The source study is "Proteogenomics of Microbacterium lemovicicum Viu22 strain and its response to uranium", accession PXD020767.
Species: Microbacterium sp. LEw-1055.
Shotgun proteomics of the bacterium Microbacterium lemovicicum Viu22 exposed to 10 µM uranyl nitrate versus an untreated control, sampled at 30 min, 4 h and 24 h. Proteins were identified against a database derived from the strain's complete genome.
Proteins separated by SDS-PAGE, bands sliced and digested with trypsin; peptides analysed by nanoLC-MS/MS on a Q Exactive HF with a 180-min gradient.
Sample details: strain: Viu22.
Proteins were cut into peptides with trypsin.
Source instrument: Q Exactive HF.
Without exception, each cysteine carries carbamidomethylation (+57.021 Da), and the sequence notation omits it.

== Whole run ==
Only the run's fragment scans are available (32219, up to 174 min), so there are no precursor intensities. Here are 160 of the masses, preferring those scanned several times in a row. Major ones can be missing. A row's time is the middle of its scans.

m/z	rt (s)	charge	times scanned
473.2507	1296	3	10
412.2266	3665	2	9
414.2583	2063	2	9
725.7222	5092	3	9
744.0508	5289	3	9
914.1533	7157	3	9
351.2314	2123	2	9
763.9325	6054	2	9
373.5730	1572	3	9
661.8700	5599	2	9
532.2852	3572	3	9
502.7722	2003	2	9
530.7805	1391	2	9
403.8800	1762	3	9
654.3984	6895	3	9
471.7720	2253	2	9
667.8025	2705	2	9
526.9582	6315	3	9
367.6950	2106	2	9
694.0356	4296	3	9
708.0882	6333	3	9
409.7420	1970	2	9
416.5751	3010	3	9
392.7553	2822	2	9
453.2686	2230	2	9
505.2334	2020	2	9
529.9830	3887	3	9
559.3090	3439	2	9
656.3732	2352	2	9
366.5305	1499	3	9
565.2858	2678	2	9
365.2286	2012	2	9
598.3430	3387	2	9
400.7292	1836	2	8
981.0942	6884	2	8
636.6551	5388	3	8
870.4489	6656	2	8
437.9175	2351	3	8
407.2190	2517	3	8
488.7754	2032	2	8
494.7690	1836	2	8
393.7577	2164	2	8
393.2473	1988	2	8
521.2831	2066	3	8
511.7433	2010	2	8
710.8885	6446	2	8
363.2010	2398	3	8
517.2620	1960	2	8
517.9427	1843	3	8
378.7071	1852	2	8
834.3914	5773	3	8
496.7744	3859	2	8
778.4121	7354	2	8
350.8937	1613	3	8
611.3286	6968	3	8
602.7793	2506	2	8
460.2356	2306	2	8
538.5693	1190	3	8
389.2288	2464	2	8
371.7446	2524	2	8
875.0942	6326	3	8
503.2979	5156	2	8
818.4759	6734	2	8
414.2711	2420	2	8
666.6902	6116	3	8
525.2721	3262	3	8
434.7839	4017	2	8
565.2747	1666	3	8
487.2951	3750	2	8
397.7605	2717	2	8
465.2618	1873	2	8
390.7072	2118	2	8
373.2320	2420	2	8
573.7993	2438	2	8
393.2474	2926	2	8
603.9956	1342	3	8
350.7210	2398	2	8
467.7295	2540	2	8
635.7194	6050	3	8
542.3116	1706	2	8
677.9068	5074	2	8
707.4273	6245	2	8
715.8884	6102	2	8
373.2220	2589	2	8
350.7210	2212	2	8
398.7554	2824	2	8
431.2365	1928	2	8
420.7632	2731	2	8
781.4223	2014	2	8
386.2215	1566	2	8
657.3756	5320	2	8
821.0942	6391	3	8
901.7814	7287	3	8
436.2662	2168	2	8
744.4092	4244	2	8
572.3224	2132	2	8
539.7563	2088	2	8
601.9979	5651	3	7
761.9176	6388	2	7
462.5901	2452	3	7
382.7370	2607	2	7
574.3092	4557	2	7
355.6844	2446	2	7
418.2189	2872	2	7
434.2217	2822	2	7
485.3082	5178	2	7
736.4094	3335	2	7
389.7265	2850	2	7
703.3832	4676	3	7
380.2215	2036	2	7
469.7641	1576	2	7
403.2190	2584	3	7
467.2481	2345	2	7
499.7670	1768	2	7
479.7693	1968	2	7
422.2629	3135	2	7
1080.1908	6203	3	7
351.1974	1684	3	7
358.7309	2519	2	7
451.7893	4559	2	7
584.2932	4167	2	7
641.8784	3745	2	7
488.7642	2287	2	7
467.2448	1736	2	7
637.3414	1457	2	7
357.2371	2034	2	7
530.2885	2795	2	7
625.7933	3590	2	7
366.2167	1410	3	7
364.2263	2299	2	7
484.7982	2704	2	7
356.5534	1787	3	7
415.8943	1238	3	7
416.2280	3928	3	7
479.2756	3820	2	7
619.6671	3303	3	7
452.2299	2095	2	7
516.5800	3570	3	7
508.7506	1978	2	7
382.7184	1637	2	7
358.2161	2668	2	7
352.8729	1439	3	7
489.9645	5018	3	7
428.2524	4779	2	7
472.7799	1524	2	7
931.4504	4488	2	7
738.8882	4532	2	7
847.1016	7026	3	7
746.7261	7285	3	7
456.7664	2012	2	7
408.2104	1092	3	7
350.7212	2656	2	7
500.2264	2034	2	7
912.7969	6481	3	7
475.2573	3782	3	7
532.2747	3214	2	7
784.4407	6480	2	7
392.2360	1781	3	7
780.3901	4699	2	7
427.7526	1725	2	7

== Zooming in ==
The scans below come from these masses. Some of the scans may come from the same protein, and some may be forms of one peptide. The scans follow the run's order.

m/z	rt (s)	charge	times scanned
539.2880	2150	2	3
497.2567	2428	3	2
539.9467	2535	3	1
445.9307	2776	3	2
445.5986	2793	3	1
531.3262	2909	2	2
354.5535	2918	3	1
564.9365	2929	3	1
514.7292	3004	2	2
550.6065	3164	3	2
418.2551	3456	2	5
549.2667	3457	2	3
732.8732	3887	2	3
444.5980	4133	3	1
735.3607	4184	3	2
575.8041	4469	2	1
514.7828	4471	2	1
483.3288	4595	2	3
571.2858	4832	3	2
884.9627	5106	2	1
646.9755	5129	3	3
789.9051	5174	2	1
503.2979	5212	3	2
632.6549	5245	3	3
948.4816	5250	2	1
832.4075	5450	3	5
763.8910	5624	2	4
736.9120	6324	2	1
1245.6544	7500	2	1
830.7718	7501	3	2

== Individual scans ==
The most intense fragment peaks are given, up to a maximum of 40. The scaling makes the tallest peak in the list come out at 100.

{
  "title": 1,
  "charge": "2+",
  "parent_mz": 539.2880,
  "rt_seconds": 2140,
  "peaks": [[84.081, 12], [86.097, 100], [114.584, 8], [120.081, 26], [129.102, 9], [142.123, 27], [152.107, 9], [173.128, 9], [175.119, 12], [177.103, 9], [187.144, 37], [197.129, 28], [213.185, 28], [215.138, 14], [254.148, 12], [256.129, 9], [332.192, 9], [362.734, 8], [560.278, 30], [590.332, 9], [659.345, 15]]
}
Labelled peaks: 84.081 [K-NH3 immonium], 86.097 [L/I immonium], 120.081 [F immonium], 129.102 [y1-H2O], 187.144 [a2], 197.129 [b2-H2O], 215.138 [b2], 254.148 [b3-H2O], 332.192 [y4], 560.278 [y7], 659.345 [y8]
What it could be:
#1 LTGFVGGNGAGK	0.90

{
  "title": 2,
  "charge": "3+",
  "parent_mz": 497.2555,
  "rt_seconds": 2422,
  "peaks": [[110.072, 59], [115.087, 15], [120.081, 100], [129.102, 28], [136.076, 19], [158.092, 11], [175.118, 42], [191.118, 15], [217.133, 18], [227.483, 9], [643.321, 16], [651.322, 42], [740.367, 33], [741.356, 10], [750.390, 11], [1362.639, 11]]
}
Labelled peaks: 110.072 [H immonium], 120.081 [F immonium], 136.076 [Y immonium], 158.092 [y1-NH3], 175.118 [y1], 643.321 [y5], 651.322 [b5], 740.367 [y6], 750.390 [b6]
What it could be:
#1 HVREEVPFYTGR	0.90

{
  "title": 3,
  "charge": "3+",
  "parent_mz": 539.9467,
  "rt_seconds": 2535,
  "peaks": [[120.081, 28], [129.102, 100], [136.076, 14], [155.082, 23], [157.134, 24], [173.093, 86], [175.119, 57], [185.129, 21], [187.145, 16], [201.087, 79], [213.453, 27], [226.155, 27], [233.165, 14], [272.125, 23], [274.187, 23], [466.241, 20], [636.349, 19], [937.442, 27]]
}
Labelled peaks: 136.076 [Y immonium], 157.134 [AL-CO internal], 173.093 [a2], 175.119 [y1], 185.129 [AL internal], 201.087 [b2], 226.155 [PK internal], 272.125 [b3], 466.241 [y4], 636.349 [y6], 937.442 [y9]
What it could be:
#1 AEALAPKGEDGIGAYR	0.90

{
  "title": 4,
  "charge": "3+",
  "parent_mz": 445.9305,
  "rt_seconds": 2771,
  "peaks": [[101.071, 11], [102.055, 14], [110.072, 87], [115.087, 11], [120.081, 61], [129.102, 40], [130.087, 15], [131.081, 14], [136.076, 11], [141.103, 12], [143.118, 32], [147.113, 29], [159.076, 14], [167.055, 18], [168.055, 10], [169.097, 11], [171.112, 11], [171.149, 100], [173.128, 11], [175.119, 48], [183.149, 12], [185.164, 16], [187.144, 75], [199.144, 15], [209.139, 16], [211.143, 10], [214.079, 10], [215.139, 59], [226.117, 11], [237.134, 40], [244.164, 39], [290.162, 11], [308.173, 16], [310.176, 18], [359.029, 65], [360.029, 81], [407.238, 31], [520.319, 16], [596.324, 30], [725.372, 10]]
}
Labelled peaks: 110.072 [H immonium], 129.102 [y1-H2O], 130.087 [y1-NH3], 147.113 [y1], 209.139 [a2], 237.134 [b2], 244.164 [y2], 290.162 [b3-H2O], 308.173 [b3], 407.238 [b4], 520.319 [b5]
What it could be:
#1 HVAVLLTGNVSPK with an M+1 precursor	0.95

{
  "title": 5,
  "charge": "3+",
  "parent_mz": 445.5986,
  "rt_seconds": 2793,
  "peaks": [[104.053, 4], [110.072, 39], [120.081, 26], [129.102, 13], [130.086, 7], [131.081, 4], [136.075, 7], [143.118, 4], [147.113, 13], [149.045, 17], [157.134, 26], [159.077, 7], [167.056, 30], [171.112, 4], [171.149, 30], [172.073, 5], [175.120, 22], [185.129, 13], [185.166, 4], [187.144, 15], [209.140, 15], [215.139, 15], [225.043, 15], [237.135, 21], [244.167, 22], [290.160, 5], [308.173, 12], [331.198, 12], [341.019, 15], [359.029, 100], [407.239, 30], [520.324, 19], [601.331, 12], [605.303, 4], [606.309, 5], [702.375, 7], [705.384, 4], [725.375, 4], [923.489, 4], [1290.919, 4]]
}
Labelled peaks: 110.072 [H immonium], 129.102 [y1-H2O], 130.086 [y1-NH3], 147.113 [y1], 209.140 [a2], 237.135 [b2], 244.167 [y2], 290.160 [b3-H2O], 308.173 [b3], 331.198 [y3], 407.239 [b4], 520.324 [b5], 601.331 [y6], 702.375 [y7]
What it could be:
#1 HVAVLLTGNVSPK	0.99

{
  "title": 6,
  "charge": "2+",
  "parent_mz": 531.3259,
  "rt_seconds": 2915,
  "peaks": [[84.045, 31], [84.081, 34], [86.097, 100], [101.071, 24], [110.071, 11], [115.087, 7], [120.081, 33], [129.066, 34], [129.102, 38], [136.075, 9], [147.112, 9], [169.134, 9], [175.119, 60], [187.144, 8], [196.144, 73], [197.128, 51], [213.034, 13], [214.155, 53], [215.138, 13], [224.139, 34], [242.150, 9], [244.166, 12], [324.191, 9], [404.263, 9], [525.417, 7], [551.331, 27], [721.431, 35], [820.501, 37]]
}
Labelled peaks: 84.045 [Q-NH3 immonium], 84.081 [K-NH3 immonium], 86.097 [L/I immonium], 101.071 [a1], 120.081 [F immonium], 175.119 [y1], 214.155 [a2], 224.139 [b2-H2O], 242.150 [b2], 324.191 [b3-NH3], 404.263 [y3], 551.331 [y4], 721.431 [y6], 820.501 [y7]
What it could be:
#1 QIVGLFTKR	0.99

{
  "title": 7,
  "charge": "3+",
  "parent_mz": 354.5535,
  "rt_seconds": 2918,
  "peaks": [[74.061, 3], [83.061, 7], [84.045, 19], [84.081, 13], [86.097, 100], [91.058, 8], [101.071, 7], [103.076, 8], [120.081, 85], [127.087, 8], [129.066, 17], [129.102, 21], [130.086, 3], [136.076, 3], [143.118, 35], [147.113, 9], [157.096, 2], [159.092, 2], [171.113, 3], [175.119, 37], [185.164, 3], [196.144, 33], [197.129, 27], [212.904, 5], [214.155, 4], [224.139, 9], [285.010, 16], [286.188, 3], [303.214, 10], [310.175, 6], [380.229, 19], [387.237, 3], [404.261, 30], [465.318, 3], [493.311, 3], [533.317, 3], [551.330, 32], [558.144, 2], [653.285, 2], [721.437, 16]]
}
Same neutral mass as scan 6, in a different charge state and at about the same time. The peaks in common include scan 6's y1, y3, y4 and y6.
Labelled peaks: 74.061 [T immonium], 84.045 [Q-NH3 immonium], 84.081 [K-NH3 immonium], 86.097 [L/I immonium], 101.071 [a1], 120.081 [F immonium], 129.102 [VG-CO internal], 143.118 [GL-CO internal], 157.096 [VG internal], 171.113 [GL internal], 175.119 [y1], 214.155 [a2], 224.139 [b2-H2O], 286.188 [y2-NH3], 303.214 [y2], 380.229 [b4-H2O], 387.237 [y3-NH3], 404.261 [y3], 493.311 [b5-H2O], 533.317 [y4-H2O], 551.330 [y4], 721.437 [y6]
What it could be:
#1 QIVGLFTKR	0.99

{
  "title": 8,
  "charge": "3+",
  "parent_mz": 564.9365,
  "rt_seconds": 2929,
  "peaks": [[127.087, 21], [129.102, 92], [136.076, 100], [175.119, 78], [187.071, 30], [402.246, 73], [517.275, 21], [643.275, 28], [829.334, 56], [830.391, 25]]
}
Labelled peaks: 136.076 [Y immonium], 175.119 [y1], 187.071 [DA internal], 402.246 [y4], 517.275 [y5], 643.275 [b6], 829.334 [b8]
What it could be:
#1 NRDAADADALYDAGVR	0.90

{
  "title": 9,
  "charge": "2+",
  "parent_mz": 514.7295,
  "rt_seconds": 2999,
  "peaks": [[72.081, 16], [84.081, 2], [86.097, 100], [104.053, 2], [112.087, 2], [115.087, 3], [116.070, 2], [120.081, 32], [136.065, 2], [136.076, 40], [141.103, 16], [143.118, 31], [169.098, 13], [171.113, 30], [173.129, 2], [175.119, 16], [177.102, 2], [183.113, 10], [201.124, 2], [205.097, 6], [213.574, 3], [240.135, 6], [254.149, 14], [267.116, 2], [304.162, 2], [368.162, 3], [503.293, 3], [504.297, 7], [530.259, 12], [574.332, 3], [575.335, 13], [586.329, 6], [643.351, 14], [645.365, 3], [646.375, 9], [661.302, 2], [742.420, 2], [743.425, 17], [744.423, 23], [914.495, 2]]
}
Labelled peaks: 104.053 [M immonium], 112.087 [R-NH3 immonium], 120.081 [F immonium], 136.076 [Y immonium], 175.119 [y1], 177.102 [a2], 205.097 [b2], 304.162 [y2], 368.162 [b3], 530.259 [y4], 661.302 [y5]
What it could be:
#1 FGYMPEER	0.99
Another precursor seems to contribute: AVIPAAGLGTR, charge 2, m/z 513.31; its peaks: 171.113 [b2], 503.293 [y5], 574.332 [y6], 645.365 [y7], 742.420 [y8]

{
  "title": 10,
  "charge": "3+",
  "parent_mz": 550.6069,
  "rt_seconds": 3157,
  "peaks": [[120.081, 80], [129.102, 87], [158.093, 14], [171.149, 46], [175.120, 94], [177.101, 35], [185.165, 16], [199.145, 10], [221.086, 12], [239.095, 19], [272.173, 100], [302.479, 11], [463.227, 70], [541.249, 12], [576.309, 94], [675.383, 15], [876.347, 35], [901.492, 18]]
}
Labelled peaks: 120.081 [F immonium], 158.093 [y1-NH3], 171.149 [VV-CO internal], 175.120 [y1], 177.101 [a2], 199.145 [VV internal], 463.227 [y4], 541.249 [b5], 576.309 [y5], 675.383 [y6], 876.347 [b8]
What it could be:
#1 GFAQHGYDVVISNSR	0.90

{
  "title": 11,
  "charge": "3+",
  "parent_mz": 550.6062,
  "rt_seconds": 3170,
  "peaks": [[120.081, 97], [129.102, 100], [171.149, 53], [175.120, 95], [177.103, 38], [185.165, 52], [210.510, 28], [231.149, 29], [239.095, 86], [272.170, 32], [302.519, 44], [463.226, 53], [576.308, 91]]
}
The same precursor as scan 10 and at about the same time. The peaks in common include that scan's y1, y4 and y5.
Labelled peaks: 120.081 [F immonium], 175.120 [y1], 177.103 [a2], 463.226 [y4], 576.308 [y5]
What it could be:
#1 GFAQHGYDVVISNSR	0.60

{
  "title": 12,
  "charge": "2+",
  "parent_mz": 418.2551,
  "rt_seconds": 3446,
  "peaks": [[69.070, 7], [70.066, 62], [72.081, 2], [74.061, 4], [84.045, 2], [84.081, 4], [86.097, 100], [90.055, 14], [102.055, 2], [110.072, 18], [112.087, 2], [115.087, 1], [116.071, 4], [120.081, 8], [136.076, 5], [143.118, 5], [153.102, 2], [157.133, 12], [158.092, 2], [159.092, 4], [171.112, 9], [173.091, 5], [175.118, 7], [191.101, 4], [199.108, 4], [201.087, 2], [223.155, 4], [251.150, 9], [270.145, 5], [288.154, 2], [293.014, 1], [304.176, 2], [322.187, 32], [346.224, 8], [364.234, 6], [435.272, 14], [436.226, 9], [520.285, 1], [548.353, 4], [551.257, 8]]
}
Labelled peaks: 70.066 [P immonium], 74.061 [T immonium], 86.097 [L/I immonium], 90.055 [y1], 110.072 [H immonium], 157.133 [a2], 171.112 [PT-CO internal], 173.091 [y2-H2O], 191.101 [y2], 199.108 [PT internal], 223.155 [IH-CO internal], 251.150 [IH internal], 270.145 [y3-H2O], 288.154 [y3], 304.176 [b3-H2O], 322.187 [b3], 364.234 [IHI internal], 435.272 [b4], 548.353 [b5]
What it could be:
#1 AIHIIPTA	0.99

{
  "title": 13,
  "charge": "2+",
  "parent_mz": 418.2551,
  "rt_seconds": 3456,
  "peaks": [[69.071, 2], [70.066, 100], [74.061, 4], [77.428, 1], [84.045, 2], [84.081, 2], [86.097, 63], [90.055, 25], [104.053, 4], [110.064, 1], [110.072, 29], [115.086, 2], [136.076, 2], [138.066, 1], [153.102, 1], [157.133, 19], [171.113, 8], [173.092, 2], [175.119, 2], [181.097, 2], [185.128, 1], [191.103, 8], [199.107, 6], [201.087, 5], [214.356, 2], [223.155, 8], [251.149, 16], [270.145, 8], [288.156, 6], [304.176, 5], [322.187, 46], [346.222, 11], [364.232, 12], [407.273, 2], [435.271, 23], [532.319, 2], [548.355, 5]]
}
Same precursor as scan 12 and at about the same time. The peaks in common include that scan's b3, b4, b5, y1, y2 and y3.
Labelled peaks: 70.066 [P immonium], 74.061 [T immonium], 86.097 [L/I immonium], 90.055 [y1], 110.072 [H immonium], 157.133 [a2], 171.113 [PT-CO internal], 173.092 [y2-H2O], 181.097 [PT-H2O internal], 185.128 [b2], 191.103 [y2], 199.107 [PT internal], 223.155 [IH-CO internal], 251.149 [IH internal], 270.145 [y3-H2O], 288.156 [y3], 304.176 [b3-H2O], 322.187 [b3], 364.232 [IHI internal], 435.271 [b4], 548.355 [b5]
What it could be:
#1 AIHIIPTA	0.99

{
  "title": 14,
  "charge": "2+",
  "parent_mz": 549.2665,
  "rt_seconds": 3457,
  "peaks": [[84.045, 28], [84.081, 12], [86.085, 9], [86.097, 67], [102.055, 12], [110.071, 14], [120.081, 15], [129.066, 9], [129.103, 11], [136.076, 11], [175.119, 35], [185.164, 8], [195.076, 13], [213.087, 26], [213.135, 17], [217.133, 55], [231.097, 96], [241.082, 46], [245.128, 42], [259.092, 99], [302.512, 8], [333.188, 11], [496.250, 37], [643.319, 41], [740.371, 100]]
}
Relative to scan 2, this peptide measures about 392.23 Da lighter. Recurring here: that scan's y1, y5 and y6. Shifted by that mass: that scan's b5 to 259.092 (b2 here).
Labelled peaks: 84.045 [E-H2O immonium], 102.055 [a1], 120.081 [F immonium], 136.076 [Y immonium], 175.119 [y1], 217.133 [PF-CO internal], 231.097 [a2], 241.082 [b2-H2O], 245.128 [PF internal], 259.092 [b2], 333.188 [y3], 496.250 [y4], 643.319 [y5], 740.371 [y6]
What it could be:
#1 EEVPFYTGR	0.99

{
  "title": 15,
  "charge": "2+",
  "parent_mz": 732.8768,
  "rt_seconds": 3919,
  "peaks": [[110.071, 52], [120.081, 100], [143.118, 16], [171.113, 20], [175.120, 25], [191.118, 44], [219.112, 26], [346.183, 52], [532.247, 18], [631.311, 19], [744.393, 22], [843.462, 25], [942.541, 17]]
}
Labelled peaks: 120.081 [F immonium], 143.118 [VA-CO internal], 171.113 [VA internal], 175.120 [y1], 191.118 [a2], 219.112 [b2], 346.183 [y3], 532.247 [y5], 631.311 [y6], 744.393 [y7], 843.462 [y8], 942.541 [y9]
What it could be:
#1 FASSEVVLVADGNR with an M+1 precursor	0.99

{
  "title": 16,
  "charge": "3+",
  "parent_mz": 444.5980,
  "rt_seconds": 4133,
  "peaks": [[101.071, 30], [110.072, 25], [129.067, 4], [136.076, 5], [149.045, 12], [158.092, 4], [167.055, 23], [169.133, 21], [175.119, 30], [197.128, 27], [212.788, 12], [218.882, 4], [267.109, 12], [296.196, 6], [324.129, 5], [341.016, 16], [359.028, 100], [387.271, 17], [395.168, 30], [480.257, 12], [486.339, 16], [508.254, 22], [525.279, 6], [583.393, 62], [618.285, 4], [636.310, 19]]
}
Labelled peaks: 101.071 [Q immonium], 110.072 [H immonium], 129.067 [GA internal], 158.092 [y1-NH3], 169.133 [PV-CO internal], 175.119 [y1], 197.128 [PV internal], 267.109 [b2], 296.196 [PVV internal], 324.129 [b3], 387.271 [y3], 395.168 [b4], 480.257 [a5], 486.339 [y4], 508.254 [b5], 583.393 [y5], 636.310 [b6]
What it could be:
#1 HEGALQLPVVIR	0.99

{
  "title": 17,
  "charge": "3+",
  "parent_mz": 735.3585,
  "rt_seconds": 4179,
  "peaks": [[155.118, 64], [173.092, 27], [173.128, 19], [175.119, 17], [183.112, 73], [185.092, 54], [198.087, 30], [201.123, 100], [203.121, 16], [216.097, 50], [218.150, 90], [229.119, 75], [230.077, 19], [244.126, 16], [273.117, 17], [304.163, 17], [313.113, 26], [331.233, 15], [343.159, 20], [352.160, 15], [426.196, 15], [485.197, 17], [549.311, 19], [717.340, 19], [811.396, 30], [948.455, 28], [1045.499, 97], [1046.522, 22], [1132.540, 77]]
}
Labelled peaks: 173.092 [TA internal], 185.092 [SP internal], 198.087 [SQ-H2O internal], 201.123 [a2], 216.097 [SQ internal], 218.150 [y2], 229.119 [b2], 230.077 [DGG internal], 244.126 [TAA internal], 273.117 [GSQ internal], 331.233 [y3], 343.159 [b4], 426.196 [b5-H2O], 549.311 [y5], 811.396 [y7], 948.455 [y8], 1045.499 [y9], 1132.540 [y10]
What it could be:
#1 LDGGTTAAGSQISPHFDSMLAK	0.90

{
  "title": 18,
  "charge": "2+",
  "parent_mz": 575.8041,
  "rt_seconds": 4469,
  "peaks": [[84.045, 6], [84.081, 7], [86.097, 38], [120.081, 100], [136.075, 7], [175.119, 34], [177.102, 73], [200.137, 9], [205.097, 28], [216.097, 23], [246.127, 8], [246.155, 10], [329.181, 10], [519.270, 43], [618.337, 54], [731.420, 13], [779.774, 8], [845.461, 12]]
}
Labelled peaks: 86.097 [L/I immonium], 120.081 [F immonium], 175.119 [y1], 177.102 [a2], 205.097 [b2], 216.097 [TN internal], 246.155 [y2], 329.181 [TNL internal], 519.270 [y4], 618.337 [y5], 731.420 [y6], 845.461 [y7]
What it could be:
#1 GFTNLVCIAR	0.99

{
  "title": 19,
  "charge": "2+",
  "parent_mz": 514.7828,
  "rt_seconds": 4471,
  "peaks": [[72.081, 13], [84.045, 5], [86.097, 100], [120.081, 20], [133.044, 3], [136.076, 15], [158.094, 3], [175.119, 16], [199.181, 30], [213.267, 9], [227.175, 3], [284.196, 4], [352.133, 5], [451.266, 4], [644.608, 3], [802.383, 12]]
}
Labelled peaks: 86.097 [L/I immonium], 136.076 [Y immonium], 158.094 [y1-NH3], 175.119 [y1], 199.181 [a2], 227.175 [b2], 284.196 [b3], 352.133 [GMY internal], 451.266 [y3], 802.383 [y6]
What it could be:
#1 LIGMYIYR	0.98

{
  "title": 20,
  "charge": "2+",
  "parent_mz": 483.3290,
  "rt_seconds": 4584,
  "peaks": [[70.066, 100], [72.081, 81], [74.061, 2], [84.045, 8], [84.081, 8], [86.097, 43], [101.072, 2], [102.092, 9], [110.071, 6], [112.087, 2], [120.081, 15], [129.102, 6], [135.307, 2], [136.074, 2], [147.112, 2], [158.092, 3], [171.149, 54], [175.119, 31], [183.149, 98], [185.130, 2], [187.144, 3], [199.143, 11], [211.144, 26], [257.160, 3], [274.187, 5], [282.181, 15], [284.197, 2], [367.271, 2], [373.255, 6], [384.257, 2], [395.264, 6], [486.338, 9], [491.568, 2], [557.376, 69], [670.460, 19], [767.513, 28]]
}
Labelled peaks: 70.066 [P immonium], 72.081 [V immonium], 86.097 [L/I immonium], 112.087 [R-NH3 immonium], 158.092 [y1-NH3], 171.149 [a2], 175.119 [y1], 183.149 [PI-CO internal], 185.130 [IA internal], 199.143 [b2], 211.144 [PI internal], 257.160 [y2-NH3], 274.187 [y2], 282.181 [PIA internal], 284.197 [ALV internal], 373.255 [y3], 384.257 [y7(2+)], 395.264 [PIAL internal], 486.338 [y4], 557.376 [y5], 670.460 [y6], 767.513 [y7]
What it could be:
#1 VVPIALVVR	0.99

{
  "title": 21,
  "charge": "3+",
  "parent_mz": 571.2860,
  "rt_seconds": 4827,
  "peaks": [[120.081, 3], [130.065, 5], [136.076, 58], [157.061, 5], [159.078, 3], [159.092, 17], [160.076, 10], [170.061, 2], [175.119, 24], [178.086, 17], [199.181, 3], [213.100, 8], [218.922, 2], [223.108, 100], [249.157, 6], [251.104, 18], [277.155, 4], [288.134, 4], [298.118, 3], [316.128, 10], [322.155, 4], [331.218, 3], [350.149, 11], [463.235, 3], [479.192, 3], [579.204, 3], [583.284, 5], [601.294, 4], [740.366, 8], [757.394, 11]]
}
Labelled peaks: 136.076 [Y immonium], 159.092 [W immonium], 175.119 [y1], 223.108 [a2], 251.104 [b2], 277.155 [YL internal], 288.134 [EW-CO internal], 298.118 [EW-H2O internal], 316.128 [EW internal], 322.155 [WY-CO internal], 331.218 [y2], 350.149 [WY internal], 463.235 [WYL internal], 479.192 [YEW internal], 583.284 [PEAER internal], 740.366 [y6-NH3], 757.394 [y6]
What it could be:
#1 SYEWYLLPEAERR	0.90

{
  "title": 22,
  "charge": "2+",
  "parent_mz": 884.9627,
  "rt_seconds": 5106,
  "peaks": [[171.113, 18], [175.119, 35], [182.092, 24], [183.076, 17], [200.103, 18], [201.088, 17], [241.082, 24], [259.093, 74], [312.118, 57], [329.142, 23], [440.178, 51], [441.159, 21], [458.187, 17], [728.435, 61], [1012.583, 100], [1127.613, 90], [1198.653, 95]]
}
Labelled peaks: 171.113 [GI internal], 175.119 [y1], 182.092 [b2-H2O], 183.076 [b2-NH3], 200.103 [b2], 201.088 [AE internal], 241.082 [EE-H2O internal], 259.093 [EE internal], 312.118 [b3-NH3], 329.142 [b3], 440.178 [b4-H2O], 441.159 [b4-NH3], 458.187 [b4], 728.435 [y8], 1012.583 [y12], 1127.613 [y13], 1198.653 [y14]
What it could be:
#1 QAEEIADGGGIGAGLAALR	0.90

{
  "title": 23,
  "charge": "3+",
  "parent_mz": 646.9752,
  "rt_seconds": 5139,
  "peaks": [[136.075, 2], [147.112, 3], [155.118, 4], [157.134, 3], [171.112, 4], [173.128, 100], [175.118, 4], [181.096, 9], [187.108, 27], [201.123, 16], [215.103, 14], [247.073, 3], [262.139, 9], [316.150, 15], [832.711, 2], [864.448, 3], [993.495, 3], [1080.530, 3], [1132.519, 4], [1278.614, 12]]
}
Labelled peaks: 147.112 [y1], 171.112 [LG internal], 173.128 [a2], 187.108 [DV-CO internal], 201.123 [b2], 215.103 [DV internal], 247.073 [MD internal], 262.139 [y2], 316.150 [b3], 864.448 [y7], 993.495 [y8], 1080.530 [y9], 1278.614 [y11]
What it could be:
#1 SIDVMDPTSELGRFEDK	0.99

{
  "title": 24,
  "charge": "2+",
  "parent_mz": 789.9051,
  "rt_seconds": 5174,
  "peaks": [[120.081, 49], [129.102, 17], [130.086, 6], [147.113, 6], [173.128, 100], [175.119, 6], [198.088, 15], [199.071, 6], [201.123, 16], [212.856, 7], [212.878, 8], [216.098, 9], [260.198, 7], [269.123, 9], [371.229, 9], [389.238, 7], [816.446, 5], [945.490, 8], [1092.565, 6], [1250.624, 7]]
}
Labelled peaks: 120.081 [F immonium], 129.102 [y1-H2O], 130.086 [y1-NH3], 147.113 [y1], 173.128 [a2], 198.088 [QS-H2O internal], 201.123 [b2], 216.098 [QS internal], 260.198 [y2], 371.229 [y3-H2O], 389.238 [y3], 816.446 [y7], 945.490 [y8], 1092.565 [y9], 1250.624 [y11]
What it could be:
#1 SIQSAFEEANIELK	0.99

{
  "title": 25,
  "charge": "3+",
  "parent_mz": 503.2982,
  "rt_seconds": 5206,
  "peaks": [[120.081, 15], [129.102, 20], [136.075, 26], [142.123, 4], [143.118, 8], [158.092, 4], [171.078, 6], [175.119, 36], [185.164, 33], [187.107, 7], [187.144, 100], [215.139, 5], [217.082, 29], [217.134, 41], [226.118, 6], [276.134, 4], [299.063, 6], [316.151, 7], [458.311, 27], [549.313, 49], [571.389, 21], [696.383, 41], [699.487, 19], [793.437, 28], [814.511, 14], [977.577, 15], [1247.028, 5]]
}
Labelled peaks: no assignments
What it could be: unidentified
Some peaks fit a peptide that may have been co-isolated: TLTDVYDKIGLLR, charge 3, m/z 502.96; its peaks: 175.119 [y1], 215.139 [b2], 458.311 [y4], 571.389 [y5], 699.487 [y6], 814.511 [y7], 977.577 [y8]

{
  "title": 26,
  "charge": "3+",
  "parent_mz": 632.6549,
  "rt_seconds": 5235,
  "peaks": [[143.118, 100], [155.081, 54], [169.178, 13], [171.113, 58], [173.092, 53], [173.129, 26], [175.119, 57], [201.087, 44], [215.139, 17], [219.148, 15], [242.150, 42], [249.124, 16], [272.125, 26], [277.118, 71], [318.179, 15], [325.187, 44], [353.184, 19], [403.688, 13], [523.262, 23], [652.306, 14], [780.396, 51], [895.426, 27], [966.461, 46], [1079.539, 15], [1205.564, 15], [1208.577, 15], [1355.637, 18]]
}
Labelled peaks: 143.118 [AV-CO internal], 171.113 [AV internal], 173.092 [a2], 175.119 [y1], 201.087 [b2], 242.150 [AAV internal], 249.124 [FE-CO internal], 272.125 [b3], 277.118 [FE internal], 318.179 [AVF internal], 353.184 [b4-H2O], 523.262 [y5], 652.306 [y6], 780.396 [y7], 895.426 [y8], 966.461 [y9], 1079.539 [y10], 1208.577 [y11], 1355.637 [y12]
What it could be:
#1 EAAVAVFEIADKESGFGR	0.99

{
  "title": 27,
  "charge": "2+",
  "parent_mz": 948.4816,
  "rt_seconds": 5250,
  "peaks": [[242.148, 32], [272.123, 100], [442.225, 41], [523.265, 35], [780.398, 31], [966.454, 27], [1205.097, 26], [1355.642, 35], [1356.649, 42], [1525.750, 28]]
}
Same neutral mass as scan 26, in a different charge state and at about the same time. Recurring here: scan 26's b3, y5, y7, y9 and y12.
Labelled peaks: 242.148 [AAV internal], 272.123 [b3], 442.225 [b5], 523.265 [y5], 780.398 [y7], 966.454 [y9], 1355.642 [y12], 1356.649 [b13-NH3], 1525.750 [y14]
What it could be:
#1 EAAVAVFEIADKESGFGR	0.90

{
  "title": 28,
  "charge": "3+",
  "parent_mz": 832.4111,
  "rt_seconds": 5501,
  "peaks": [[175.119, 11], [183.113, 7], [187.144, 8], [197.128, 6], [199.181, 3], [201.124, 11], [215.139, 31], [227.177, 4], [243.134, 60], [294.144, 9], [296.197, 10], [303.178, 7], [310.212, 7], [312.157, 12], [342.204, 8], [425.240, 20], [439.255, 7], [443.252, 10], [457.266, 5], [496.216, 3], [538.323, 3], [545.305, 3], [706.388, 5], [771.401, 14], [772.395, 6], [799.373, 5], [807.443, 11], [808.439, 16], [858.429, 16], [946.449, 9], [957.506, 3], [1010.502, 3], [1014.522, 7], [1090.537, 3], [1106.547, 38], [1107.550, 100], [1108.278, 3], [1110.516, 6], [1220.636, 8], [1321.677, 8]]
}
Labelled peaks: 175.119 [y1], 303.178 [y2], 496.216 [b5], 545.305 [y4], 771.401 [y6], 799.373 [b8], 858.429 [y7], 946.449 [b9], 957.506 [y8], 1014.522 [y9]
What it could be:
#1 AATHDVGFFYLTGTGVSPELEQR	0.90
Another precursor seems to contribute: LEVTLPSDTPFTSVR, charge 2, m/z 831.44; its peaks: 243.134 [b2], 342.204 [b3], 443.252 [b4], 706.388 [y6], 1106.547 [y10]

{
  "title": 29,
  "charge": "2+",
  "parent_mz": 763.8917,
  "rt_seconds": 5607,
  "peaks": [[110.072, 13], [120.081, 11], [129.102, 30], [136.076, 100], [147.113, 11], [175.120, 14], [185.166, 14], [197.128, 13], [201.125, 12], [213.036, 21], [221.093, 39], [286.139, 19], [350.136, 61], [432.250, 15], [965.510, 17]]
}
Labelled peaks: 129.102 [y1-H2O], 136.076 [Y immonium], 147.113 [y1], 221.093 [b2], 286.139 [GEV internal], 350.136 [b3], 432.250 [y4], 965.510 [y9]
What it could be:
#1 YGEVIDAYLAGVEK	0.90

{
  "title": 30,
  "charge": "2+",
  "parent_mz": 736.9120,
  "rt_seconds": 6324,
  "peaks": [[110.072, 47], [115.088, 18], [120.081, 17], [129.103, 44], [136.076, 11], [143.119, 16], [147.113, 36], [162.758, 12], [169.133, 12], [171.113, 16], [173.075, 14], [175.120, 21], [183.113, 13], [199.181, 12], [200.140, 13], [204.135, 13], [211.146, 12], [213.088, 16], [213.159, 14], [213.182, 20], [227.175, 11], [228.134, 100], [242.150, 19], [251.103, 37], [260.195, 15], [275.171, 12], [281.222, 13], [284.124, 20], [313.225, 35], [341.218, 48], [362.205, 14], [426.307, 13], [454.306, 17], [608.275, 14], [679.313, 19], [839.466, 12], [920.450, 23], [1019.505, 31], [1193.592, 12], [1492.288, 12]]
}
Labelled peaks: 129.103 [y1-H2O], 147.113 [y1], 200.140 [a3], 204.135 [y2], 228.134 [b3], 275.171 [y3], 313.225 [a4], 341.218 [b4], 362.205 [y4], 426.307 [a5], 454.306 [b5], 608.275 [y6], 679.313 [y7], 920.450 [y9], 1019.505 [y10]
What it could be:
#1 AGVLLVLQAMDSAGK	0.99

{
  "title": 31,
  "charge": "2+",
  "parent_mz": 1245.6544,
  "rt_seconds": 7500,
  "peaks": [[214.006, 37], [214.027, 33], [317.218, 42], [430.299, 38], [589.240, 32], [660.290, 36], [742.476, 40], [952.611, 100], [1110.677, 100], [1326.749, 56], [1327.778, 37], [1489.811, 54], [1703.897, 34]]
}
Labelled peaks: 317.218 [y3], 430.299 [y4], 742.476 [y8], 952.611 [y10], 1110.677 [y12], 1326.749 [y14], 1489.811 [y15], 1703.897 [y17]
What it could be:
#1 EIATGSDLDVYSEASPLGAAILGLK	0.90

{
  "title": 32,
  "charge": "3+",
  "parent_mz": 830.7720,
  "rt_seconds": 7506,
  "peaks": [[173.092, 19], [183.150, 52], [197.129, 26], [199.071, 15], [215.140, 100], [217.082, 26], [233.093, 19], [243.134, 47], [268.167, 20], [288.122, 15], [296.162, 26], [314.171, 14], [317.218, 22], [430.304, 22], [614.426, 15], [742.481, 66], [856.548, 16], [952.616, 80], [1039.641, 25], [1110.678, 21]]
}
Same neutral mass as scan 31, in a different charge state and at about the same time. Recurring here: that scan's y3, y4, y8, y10 and y12.
Labelled peaks: 173.092 [AT internal], 199.071 [SE-H2O internal], 215.140 [a2], 217.082 [SE internal], 243.134 [b2], 268.167 [PLG internal], 296.162 [b3-H2O], 314.171 [b3], 317.218 [y3], 430.304 [y4], 614.426 [y6], 742.481 [y8], 952.616 [y10], 1039.641 [y11], 1110.678 [y12]
What it could be:
#1 EIATGSDLDVYSEASPLGAAILGLK	0.90

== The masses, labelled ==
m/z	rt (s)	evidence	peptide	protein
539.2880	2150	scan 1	LTGFVGGNGAGK	ABC transporter ATP-binding protein (A0A147F093)
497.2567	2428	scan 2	HVREEVPFYTGR	chdC
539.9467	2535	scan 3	AEALAPKGEDGIGAYR	-
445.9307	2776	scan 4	HVAVLLTGNVSPK with an M+1 precursor	-
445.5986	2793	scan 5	HVAVLLTGNVSPK	-
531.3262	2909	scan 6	QIVGLFTKR	-
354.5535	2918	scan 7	QIVGLFTKR	-
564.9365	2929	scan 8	NRDAADADALYDAGVR	-
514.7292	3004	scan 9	FGYMPEER	ABC transporter ATP-binding protein (A0A147F093)
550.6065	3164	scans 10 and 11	GFAQHGYDVVISNSR	-
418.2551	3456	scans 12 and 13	AIHIIPTA	-
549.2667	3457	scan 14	EEVPFYTGR	chdC
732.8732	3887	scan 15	FASSEVVLVADGNR with an M+1 precursor	-
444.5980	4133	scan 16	HEGALQLPVVIR	-
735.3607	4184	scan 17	LDGGTTAAGSQISPHFDSMLAK	-
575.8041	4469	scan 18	GFTNLVCIAR	-
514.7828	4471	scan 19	LIGMYIYR	-
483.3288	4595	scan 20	VVPIALVVR	-
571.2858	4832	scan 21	SYEWYLLPEAERR	chdC
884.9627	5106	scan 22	QAEEIADGGGIGAGLAALR	-
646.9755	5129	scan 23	SIDVMDPTSELGRFEDK	-
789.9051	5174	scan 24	SIQSAFEEANIELK	-
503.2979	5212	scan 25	unknown	-
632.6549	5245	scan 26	EAAVAVFEIADKESGFGR	-
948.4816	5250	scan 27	EAAVAVFEIADKESGFGR	-
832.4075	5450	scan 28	AATHDVGFFYLTGTGVSPELEQR	-
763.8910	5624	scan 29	YGEVIDAYLAGVEK	-
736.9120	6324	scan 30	AGVLLVLQAMDSAGK	-
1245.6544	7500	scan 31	EIATGSDLDVYSEASPLGAAILGLK	-
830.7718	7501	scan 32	EIATGSDLDVYSEASPLGAAILGLK	-

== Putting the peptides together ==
- Scans 1 and 9: 2 peptides of ABC transporter ATP-binding protein (NS220_03490, A0A147F093, Microbacterium testaceum). These scans cover residues 29-40 and 73-80 of its 294 residues.
- Scans 2, 14 and 21: 3 peptides of Coproheme decarboxylase (chdC, A0A4Y3QR01, Microbacterium testaceum). These scans cover residues 130-142 and 200-211 of its 223 residues.